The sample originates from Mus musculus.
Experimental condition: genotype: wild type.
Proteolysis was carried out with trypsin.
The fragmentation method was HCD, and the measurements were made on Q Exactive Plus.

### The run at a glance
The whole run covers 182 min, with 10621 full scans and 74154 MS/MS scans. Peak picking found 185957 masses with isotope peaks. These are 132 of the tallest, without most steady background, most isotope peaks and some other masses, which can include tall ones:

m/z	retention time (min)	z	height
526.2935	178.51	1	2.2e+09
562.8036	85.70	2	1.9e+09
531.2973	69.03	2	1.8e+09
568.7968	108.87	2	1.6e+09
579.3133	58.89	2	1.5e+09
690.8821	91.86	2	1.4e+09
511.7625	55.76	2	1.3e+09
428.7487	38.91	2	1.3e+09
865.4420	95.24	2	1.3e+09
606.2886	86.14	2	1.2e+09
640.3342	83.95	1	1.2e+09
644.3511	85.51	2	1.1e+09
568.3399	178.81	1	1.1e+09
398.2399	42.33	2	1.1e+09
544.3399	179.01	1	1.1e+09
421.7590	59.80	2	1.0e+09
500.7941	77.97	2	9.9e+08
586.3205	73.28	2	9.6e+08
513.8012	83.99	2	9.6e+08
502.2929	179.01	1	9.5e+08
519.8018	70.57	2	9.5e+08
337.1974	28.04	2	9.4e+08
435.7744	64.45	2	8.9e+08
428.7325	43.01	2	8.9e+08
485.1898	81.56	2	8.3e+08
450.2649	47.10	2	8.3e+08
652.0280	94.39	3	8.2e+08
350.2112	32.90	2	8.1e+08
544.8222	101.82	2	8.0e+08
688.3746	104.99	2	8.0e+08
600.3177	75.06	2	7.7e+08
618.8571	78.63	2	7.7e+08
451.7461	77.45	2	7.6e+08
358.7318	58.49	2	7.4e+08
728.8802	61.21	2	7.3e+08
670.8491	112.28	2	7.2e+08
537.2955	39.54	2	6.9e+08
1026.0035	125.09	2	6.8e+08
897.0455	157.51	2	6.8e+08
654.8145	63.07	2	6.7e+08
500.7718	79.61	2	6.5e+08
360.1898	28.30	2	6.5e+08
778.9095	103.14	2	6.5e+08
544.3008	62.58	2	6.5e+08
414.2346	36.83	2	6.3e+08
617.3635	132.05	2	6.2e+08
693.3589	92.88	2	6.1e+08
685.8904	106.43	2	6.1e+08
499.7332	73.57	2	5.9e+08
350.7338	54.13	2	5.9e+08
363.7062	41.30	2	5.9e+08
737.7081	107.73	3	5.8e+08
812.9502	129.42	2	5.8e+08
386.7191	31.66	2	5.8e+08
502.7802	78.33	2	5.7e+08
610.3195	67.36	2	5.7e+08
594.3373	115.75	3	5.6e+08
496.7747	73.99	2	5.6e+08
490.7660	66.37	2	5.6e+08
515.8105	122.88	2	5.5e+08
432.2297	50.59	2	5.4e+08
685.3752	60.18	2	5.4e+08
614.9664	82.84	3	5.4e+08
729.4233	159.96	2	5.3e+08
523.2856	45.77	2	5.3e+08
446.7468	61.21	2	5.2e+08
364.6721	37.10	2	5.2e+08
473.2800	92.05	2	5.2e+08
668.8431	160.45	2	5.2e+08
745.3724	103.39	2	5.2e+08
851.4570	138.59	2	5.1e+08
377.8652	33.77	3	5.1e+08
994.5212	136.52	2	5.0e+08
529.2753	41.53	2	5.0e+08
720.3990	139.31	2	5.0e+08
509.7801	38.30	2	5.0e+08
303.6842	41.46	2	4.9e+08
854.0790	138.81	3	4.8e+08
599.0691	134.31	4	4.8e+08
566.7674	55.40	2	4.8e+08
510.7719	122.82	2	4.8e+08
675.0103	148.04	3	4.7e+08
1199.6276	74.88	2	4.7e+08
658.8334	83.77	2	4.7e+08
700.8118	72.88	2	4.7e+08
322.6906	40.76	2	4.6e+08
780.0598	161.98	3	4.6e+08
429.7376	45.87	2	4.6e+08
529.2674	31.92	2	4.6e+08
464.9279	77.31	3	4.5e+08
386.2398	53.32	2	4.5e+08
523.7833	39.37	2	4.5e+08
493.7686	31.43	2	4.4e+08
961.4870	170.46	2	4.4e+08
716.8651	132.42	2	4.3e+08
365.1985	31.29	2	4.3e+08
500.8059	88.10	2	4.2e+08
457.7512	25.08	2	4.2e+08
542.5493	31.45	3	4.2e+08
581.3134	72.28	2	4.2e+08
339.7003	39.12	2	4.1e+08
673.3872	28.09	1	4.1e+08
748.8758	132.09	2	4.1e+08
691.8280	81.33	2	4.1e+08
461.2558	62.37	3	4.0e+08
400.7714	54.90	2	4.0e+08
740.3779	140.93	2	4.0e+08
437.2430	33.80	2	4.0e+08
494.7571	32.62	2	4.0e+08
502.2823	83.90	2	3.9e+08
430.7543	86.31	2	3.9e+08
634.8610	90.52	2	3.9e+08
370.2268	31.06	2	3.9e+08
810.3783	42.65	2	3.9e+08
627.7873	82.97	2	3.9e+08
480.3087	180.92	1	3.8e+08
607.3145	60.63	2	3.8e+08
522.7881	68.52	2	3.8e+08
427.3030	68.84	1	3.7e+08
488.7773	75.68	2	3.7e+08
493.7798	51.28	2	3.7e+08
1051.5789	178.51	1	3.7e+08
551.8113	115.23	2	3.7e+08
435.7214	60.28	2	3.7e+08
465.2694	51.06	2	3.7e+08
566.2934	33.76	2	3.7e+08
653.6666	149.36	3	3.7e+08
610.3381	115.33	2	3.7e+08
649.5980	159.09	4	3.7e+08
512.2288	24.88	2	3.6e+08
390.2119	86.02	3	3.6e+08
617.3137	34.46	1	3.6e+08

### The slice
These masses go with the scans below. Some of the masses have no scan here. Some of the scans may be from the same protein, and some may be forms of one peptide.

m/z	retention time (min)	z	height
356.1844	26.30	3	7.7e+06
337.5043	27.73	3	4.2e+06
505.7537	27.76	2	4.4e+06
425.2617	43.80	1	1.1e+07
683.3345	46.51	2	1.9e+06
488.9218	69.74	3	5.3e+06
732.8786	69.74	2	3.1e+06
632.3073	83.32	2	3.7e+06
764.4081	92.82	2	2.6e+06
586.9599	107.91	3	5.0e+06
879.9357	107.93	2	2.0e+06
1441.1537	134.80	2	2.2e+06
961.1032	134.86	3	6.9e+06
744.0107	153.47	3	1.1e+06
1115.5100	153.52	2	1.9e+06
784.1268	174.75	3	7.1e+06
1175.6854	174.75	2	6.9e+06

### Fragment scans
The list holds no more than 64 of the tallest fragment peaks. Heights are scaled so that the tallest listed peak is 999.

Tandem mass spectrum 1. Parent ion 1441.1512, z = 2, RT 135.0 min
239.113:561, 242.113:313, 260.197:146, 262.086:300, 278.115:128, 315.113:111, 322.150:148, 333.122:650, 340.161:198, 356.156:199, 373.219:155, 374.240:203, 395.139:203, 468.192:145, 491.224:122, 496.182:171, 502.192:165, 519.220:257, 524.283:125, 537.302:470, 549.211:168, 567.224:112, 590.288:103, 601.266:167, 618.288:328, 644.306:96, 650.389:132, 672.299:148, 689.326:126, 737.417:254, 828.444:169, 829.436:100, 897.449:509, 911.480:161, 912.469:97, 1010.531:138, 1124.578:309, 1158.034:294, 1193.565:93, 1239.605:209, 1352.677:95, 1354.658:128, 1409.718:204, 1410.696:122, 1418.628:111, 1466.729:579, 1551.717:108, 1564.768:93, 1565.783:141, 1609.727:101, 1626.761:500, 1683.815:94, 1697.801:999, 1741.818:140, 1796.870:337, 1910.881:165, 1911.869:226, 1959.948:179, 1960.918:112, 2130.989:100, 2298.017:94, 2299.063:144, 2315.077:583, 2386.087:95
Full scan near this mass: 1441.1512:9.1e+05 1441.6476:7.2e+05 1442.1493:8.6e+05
Top candidate: TC[+57.0215]AYAPSGNYVAC[+57.0215]GGLDNIC[+57.0215]SIYNLK
P(correct): 99%
Annotation: y2+ 260.20, y3+ 374.24, y4+ 537.30, y5+ 650.39, y6+ 737.42, y7+ 897.45, y8+ 1010.53, y9+ 1124.58, y10+ 1239.61, y11+ 1352.68, y12+ 1409.72, y13+ 1466.73, y14+ 1626.76, y15+ 1697.80, y16+ 1796.87, y17+ 1959.95, y19+ 2130.99, y21+ 2315.08, y21++ 1158.03, y22+ 2386.09, y22++ 1193.57, b2+ 262.09, b3+ 333.12, b4+ 496.18, b5+ 567.22, y14-NH3+ 1609.73, b3-H2O+ 315.11, b5-H2O+ 549.21, a4+ 468.19, internal-PSG 242.11, internal-NY 278.12, internal-PSGN 356.16, internal-C[+57.0215]AY 395.14, internal-PSGNY 519.22, internal-PSGNYV 618.29

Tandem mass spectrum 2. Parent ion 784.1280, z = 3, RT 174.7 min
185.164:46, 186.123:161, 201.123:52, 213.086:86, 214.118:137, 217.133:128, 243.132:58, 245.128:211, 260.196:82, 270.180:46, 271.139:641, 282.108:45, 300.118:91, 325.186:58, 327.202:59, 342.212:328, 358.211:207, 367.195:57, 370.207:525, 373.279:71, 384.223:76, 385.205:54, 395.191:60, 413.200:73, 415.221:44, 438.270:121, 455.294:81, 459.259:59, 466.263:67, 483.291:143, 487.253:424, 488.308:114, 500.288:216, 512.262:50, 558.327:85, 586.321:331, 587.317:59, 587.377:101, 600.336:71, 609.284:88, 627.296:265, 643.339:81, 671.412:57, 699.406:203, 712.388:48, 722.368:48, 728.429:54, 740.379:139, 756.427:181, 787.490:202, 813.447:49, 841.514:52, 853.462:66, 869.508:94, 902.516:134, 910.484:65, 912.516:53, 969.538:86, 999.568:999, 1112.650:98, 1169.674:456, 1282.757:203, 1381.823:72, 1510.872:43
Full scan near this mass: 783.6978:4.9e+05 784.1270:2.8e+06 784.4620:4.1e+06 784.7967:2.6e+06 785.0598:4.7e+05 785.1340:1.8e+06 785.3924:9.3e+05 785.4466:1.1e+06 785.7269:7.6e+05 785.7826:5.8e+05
Top candidate: GVNVIPFLEVIGLPDSIVDILK
P(correct): 99%
Annotation: y2+ 260.20, y3+ 373.28, y4+ 488.31, y5+ 587.38, y7+ 787.49, y8+ 902.52, y9+ 999.57, y9++ 500.29, y10+ 1112.65, y11+ 1169.67, y12+ 1282.76, y13+ 1381.82, y14+ 1510.87, b3+ 271.14, b4+ 370.21, b5+ 483.29, b9+ 969.54, b5-NH3+ 466.26, a4+ 342.21, a5+ 455.29, internal-VN-CO 186.12, internal-SI 201.12, internal-PD 213.09, internal-VN 214.12, internal-PF-CO 217.13, internal-LE 243.13, internal-PF 245.13, internal-VIG 270.18, internal-PDS-H2O 282.11, internal-PDS 300.12, internal-NVI 327.20, internal-IPF 358.21, internal-LPDS 413.20, internal-DSIV 415.22, internal-PFLE 487.25, internal-PFLEV 586.32, internal-PDSIVD 627.30, internal-PFLEVI 699.41

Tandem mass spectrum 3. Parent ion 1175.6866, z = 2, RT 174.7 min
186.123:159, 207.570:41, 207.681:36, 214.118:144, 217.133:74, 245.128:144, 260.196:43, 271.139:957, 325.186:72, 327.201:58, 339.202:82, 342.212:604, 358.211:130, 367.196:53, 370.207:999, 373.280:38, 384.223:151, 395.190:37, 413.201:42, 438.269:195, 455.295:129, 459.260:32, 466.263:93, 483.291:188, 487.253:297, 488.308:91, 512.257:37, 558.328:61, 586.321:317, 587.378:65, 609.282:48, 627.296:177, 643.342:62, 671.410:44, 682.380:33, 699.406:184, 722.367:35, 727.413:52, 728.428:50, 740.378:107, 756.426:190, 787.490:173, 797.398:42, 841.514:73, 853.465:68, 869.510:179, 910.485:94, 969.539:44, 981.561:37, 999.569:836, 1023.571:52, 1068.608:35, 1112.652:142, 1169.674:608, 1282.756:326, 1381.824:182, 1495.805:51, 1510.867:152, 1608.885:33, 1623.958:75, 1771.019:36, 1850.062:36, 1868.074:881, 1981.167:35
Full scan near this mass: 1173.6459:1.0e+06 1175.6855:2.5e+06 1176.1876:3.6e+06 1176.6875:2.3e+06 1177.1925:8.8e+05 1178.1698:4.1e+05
Same neutral mass as scan 2, in a different charge state and at about the same time. Recurring here: that scan's y5+, y7+, y9+, y10+, y11+, y12+, y13+ and y14+.
Top candidate: GVNVIPFLEVIGLPDSIVDILK
P(correct): 99%
Annotation: y2+ 260.20, y3+ 373.28, y4+ 488.31, y5+ 587.38, y7+ 787.49, y9+ 999.57, y10+ 1112.65, y11+ 1169.67, y12+ 1282.76, y13+ 1381.82, y14+ 1510.87, y15+ 1623.96, y16+ 1771.02, y17+ 1868.07, y18+ 1981.17, b3+ 271.14, b4+ 370.21, b5+ 483.29, b7+ 727.41, b9+ 969.54, b10+ 1068.61, y9-H2O+ 981.56, y17-H2O+ 1850.06, b5-NH3+ 466.26, a4+ 342.21, a5+ 455.30, internal-VN-CO 186.12, internal-VN 214.12, internal-PF-CO 217.13, internal-PF 245.13, internal-NVI 327.20, internal-IPF 358.21, internal-LPDS 413.20, internal-PFLE 487.25, internal-PFLEV 586.32, internal-PDSIVD 627.30, internal-PFLEVI 699.41

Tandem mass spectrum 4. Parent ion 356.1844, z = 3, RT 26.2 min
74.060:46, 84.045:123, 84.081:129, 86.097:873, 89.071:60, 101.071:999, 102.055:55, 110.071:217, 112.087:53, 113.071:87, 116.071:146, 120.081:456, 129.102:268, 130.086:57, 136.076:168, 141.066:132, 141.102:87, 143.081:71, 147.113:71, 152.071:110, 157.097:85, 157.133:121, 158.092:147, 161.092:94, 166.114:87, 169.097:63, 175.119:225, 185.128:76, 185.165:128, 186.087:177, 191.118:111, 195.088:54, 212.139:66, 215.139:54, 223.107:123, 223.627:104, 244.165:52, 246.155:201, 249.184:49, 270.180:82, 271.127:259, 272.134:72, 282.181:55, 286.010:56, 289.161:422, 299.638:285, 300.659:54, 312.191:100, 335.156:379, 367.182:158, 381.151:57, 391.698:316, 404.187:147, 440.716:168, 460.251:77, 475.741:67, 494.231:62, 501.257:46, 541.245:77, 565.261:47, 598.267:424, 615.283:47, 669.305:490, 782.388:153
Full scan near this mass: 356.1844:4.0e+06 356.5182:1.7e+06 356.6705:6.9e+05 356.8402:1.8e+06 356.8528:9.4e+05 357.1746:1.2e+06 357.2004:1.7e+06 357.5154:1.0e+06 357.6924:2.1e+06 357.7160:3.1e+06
Top candidate: [+57.0215]-AGVLAGHDNR
P(correct): 75%
Alternative assignments: something unlisted (prob. 25%)
Annotation: y1+ 175.12, y2+ 289.16, y3+ 404.19, y4+ 541.25, y4++ 271.13, y5+ 598.27, y5++ 299.64, y6+ 669.31, y6++ 335.16, y7+ 782.39, y7++ 391.70, b2+ 186.09, y2-NH3+ 272.13, a1+ 101.07, a2+ 158.09, internal-GV-CO 129.10, internal-GV 157.10, internal-LA-CO 157.13, internal-LA 185.13, internal-GH 195.09, internal-GVL 270.18, internal-AGHD 381.15, imm L/I 86.10, imm H 110.07, imm R-NH3 112.09

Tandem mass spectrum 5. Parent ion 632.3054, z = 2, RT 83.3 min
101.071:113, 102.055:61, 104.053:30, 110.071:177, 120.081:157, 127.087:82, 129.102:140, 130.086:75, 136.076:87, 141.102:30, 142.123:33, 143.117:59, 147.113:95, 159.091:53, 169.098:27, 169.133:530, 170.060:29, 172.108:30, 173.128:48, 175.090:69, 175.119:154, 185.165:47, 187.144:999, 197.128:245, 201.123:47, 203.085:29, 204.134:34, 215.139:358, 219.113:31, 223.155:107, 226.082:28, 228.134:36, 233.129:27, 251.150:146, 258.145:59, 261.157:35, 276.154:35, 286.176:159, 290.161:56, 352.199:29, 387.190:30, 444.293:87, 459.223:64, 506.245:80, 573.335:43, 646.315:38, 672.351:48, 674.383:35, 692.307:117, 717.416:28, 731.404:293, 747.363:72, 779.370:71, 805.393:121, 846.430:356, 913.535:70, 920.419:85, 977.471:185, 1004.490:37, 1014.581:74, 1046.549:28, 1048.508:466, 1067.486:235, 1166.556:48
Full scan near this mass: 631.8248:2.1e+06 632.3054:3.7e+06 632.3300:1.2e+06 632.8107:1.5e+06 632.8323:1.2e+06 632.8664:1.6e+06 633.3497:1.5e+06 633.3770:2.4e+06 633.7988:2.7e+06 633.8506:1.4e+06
Top candidate: PVFDLGETEEK
P(correct): 99%
Annotation: y1+ 147.11, y2+ 276.15, y4+ 506.25, y6+ 692.31, y7+ 805.39, y8+ 920.42, y9+ 1067.49, y10+ 1166.56, b2+ 197.13, b4+ 459.22, y1-H2O+ 129.10, y1-NH3+ 130.09, y2-H2O+ 258.15, y3-H2O+ 387.19, a2+ 169.13, imm E 102.06, imm F 120.08

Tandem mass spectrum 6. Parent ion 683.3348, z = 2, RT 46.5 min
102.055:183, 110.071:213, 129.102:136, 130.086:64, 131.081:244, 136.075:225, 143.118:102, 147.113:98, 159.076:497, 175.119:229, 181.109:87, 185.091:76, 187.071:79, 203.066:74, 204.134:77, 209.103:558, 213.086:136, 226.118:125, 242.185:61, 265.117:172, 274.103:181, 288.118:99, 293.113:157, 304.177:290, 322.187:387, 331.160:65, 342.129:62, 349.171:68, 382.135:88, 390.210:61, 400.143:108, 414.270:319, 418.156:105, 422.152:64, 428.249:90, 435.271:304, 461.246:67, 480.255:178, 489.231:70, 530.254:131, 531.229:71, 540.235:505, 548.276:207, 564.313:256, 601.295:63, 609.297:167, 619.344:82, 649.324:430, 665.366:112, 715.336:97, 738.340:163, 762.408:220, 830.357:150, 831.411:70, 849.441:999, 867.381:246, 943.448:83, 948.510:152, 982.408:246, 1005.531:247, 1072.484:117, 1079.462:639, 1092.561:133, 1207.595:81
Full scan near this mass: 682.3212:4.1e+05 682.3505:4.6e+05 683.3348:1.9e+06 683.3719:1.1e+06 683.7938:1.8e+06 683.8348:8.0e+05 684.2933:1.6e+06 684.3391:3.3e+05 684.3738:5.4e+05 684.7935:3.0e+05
Top candidate: SADSGVSLTSASQR
P(correct): 99%
Annotation: y1+ 175.12, y3+ 390.21, y4+ 461.25, y5+ 548.28, y6+ 649.32, y7+ 762.41, y8+ 849.44, y9+ 948.51, y10+ 1005.53, y11+ 1092.56, y12+ 1207.60, b2+ 159.08, b3+ 274.10, b5+ 418.16, b5-H2O+ 400.14, a2+ 131.08, internal-SGVS 331.16

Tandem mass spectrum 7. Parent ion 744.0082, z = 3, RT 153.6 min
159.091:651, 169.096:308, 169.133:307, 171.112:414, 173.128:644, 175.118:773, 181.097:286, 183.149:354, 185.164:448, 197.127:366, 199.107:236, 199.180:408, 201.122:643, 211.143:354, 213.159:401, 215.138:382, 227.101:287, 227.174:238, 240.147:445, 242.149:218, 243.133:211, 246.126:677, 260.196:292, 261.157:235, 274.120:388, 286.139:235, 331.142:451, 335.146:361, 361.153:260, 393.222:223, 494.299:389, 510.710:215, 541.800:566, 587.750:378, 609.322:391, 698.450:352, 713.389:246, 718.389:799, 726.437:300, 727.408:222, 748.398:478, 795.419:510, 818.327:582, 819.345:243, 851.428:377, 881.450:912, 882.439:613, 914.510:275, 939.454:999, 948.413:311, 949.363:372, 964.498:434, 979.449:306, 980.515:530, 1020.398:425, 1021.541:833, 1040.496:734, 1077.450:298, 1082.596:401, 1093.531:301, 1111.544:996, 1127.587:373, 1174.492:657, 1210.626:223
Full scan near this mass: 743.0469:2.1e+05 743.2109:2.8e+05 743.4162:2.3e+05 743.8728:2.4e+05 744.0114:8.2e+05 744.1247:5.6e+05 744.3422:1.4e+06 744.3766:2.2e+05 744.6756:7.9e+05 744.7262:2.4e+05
Top candidate: C[+57.0215]LGVTDDGMAVATGSWDSFLK
P(correct): 99%
Annotation: y2+ 260.20, y4+ 494.30, y5+ 609.32, y6+ 795.42, y7+ 882.44, y8+ 939.45, y9+ 1040.50, y10+ 1111.54, y11+ 1210.63, b2+ 274.12, b3+ 331.14, b8+ 818.33, b9+ 949.36, b10+ 1020.40, y10-H2O+ 1093.53, a2+ 246.13, internal-AVA 242.15, imm W 159.09

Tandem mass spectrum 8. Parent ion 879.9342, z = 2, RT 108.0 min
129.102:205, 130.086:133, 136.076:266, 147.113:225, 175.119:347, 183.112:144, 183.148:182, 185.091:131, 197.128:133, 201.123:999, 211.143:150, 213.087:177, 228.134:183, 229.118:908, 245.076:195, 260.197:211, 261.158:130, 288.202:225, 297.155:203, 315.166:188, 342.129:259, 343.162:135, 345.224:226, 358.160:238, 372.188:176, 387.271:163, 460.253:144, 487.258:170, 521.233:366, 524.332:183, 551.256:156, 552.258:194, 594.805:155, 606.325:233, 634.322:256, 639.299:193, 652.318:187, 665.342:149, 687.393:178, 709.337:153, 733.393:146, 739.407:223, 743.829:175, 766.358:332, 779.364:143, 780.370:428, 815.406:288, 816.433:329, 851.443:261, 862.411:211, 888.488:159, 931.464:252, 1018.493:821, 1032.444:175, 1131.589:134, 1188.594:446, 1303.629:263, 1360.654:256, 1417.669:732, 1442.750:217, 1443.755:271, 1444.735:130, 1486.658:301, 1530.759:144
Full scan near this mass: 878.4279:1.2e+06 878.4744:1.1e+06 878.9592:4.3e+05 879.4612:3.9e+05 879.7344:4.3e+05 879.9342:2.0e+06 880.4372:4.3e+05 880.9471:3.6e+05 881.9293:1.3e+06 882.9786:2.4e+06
Top candidate: DILGGN[+0.9840]GISDEYHVIR
P(correct): 99%
Annotation: y1+ 175.12, y2+ 288.20, y3+ 387.27, y4+ 524.33, y5+ 687.39, y6+ 816.43, y7+ 931.46, y8+ 1018.49, y9+ 1131.59, y10+ 1188.59, y10++ 594.81, y11+ 1303.63, y11++ 652.32, y12+ 1360.65, y13+ 1417.67, y13++ 709.34, y14+ 1530.76, b2+ 229.12, a2+ 201.12, internal-LGG 228.13, internal-DE 245.08, internal-LGGN[+0.9840] 343.16, imm Y 136.08

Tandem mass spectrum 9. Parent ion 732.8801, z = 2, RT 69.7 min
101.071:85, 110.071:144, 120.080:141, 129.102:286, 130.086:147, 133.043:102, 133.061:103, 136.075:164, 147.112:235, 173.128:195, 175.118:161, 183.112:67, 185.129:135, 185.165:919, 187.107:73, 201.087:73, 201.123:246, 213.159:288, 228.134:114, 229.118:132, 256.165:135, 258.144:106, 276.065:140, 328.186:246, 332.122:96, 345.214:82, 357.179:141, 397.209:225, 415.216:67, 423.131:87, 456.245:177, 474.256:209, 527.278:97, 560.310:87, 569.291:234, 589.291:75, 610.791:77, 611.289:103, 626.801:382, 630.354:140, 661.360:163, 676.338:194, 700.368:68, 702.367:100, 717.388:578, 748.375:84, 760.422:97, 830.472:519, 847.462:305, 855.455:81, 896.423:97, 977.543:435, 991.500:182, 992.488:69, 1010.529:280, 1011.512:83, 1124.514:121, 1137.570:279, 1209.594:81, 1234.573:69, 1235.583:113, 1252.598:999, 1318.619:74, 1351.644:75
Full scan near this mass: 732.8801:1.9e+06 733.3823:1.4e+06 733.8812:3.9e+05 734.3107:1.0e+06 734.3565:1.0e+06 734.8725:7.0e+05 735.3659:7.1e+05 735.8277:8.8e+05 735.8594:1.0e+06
Top candidate: LVDC[+57.0215]FISRPTEK
P(correct): 99%
Annotation: y1+ 147.11, y4+ 474.26, y5+ 630.35, y6+ 717.39, y7+ 830.47, y8+ 977.54, y9+ 1137.57, y9++ 569.29, y10+ 1252.60, y10++ 626.80, y11++ 676.34, b2+ 213.16, b3+ 328.19, b6+ 748.38, b8+ 991.50, y1-H2O+ 129.10, y1-NH3+ 130.09, y2-H2O+ 258.14, y4-H2O+ 456.25, y6-NH3+ 700.37, y10-NH3+ 1235.58, a2+ 185.17, internal-IS-CO 173.13, internal-IS-H2O 183.11, internal-IS 201.12, internal-DC[+57.0215] 276.07, internal-DC[+57.0215]F 423.13, imm F 120.08, imm C(cam) 133.04

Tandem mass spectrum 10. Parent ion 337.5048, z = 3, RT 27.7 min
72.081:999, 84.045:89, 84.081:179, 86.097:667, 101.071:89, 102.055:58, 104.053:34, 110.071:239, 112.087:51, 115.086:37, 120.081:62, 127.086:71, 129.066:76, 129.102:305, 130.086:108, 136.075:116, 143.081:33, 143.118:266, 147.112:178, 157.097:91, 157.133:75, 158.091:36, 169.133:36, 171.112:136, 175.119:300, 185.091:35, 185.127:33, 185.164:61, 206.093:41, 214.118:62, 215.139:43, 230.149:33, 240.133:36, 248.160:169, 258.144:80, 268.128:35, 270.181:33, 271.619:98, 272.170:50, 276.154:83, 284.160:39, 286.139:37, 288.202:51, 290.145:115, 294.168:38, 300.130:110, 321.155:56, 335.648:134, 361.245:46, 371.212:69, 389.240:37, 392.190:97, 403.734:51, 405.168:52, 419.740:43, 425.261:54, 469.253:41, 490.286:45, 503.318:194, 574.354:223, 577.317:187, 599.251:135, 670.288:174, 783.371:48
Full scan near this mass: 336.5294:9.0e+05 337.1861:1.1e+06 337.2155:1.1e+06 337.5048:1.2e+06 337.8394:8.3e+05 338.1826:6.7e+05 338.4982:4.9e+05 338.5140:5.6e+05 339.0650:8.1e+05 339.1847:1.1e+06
Top candidate: AGVLAGHDN[+0.9840]R
P(correct): 99%
Annotation: y1+ 175.12, y2+ 290.15, y3+ 405.17, y4++ 271.62, y5+ 599.25, y5++ 300.13, y6+ 670.29, y6++ 335.65, y7+ 783.37, y7++ 392.19, b2+ 129.07, y1-NH3+ 158.09, a2+ 101.07, internal-GV-CO 129.10, internal-GV 157.10, internal-LA-CO 157.13, internal-LA 185.13, internal-GVL 270.18, imm V 72.08, imm L/I 86.10, imm H 110.07, imm R-NH3 112.09

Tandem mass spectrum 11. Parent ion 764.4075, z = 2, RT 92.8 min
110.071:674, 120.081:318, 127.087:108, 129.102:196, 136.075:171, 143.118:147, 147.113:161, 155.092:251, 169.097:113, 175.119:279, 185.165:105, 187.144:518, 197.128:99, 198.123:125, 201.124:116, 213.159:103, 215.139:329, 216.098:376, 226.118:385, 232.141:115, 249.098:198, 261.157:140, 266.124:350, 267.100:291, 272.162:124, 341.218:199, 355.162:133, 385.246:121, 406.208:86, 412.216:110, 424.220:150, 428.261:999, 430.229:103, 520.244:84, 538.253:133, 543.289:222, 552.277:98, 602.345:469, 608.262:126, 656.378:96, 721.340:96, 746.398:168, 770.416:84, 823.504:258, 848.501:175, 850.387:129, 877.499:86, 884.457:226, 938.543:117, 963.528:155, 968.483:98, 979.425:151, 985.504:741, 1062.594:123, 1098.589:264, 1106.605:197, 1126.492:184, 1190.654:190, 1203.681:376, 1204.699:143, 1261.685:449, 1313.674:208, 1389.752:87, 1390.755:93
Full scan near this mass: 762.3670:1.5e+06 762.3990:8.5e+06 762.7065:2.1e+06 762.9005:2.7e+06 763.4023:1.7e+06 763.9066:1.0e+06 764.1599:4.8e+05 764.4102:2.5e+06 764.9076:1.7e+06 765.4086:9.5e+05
Top candidate: TLSQITNNIDPVGR
P(correct): 99%
Annotation: y1+ 175.12, y2+ 232.14, y4+ 428.26, y5+ 543.29, y6+ 656.38, y7+ 770.42, y8+ 884.46, y9+ 985.50, y10+ 1098.59, y12+ 1313.67, b2+ 215.14, b4+ 430.23, y9-NH3+ 968.48, b2-H2O+ 197.13, b4-H2O+ 412.22, a2+ 187.14

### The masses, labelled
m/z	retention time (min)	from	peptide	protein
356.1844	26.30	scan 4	[+57.0215]-AGVLAGHDNR (uncertain)	Gnb1 (or a close relative), if the peptide is right
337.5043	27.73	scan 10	AGVLAGHDN[+0.9840]R	Gnb1 (or a close relative)
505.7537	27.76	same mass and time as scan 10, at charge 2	AGVLAGHDN[+0.9840]R	Gnb1 (or a close relative)
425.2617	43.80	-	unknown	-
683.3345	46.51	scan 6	SADSGVSLTSASQR	Madd
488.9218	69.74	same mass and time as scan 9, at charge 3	LVDC[+57.0215]FISRPTEK	Gjb6
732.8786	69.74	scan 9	LVDC[+57.0215]FISRPTEK	Gjb6
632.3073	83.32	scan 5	PVFDLGETEEK	Madd
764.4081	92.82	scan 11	TLSQITNNIDPVGR	Gnb1
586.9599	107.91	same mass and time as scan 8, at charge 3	DILGGN[+0.9840]GISDEYHVIR	Gcdh
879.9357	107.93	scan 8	DILGGN[+0.9840]GISDEYHVIR	Gcdh
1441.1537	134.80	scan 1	TC[+57.0215]AYAPSGNYVAC[+57.0215]GGLDNIC[+57.0215]SIYNLK	Gnb1 (or a close relative)
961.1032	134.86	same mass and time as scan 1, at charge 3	TC[+57.0215]AYAPSGNYVAC[+57.0215]GGLDNIC[+57.0215]SIYNLK	Gnb1 (or a close relative)
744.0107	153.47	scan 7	C[+57.0215]LGVTDDGMAVATGSWDSFLK	Gnb1 (or a close relative)
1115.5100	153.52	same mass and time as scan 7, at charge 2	C[+57.0215]LGVTDDGMAVATGSWDSFLK	Gnb1 (or a close relative)
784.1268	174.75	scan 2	GVNVIPFLEVIGLPDSIVDILK	Fam210a
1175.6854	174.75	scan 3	GVNVIPFLEVIGLPDSIVDILK	Fam210a

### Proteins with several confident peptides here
- Scans 1, 7, 10 and 11: 4 peptides of Guanine nucleotide-binding protein G(I)/G(S)/G(T) subunit beta-1 (Gnb1, P62874). These scans cover residues 29-42, 102-127, 305-314 and 317-337 of its 340 residues. 3 of the peptides could also come from a close relative. Scan 4 may belong here too.
- Scans 5 and 6: 2 peptides of MAP kinase-activating death domain protein (Madd, Q80U28). These scans cover residues 1144-1154 and 1159-1172 of its 1577 residues.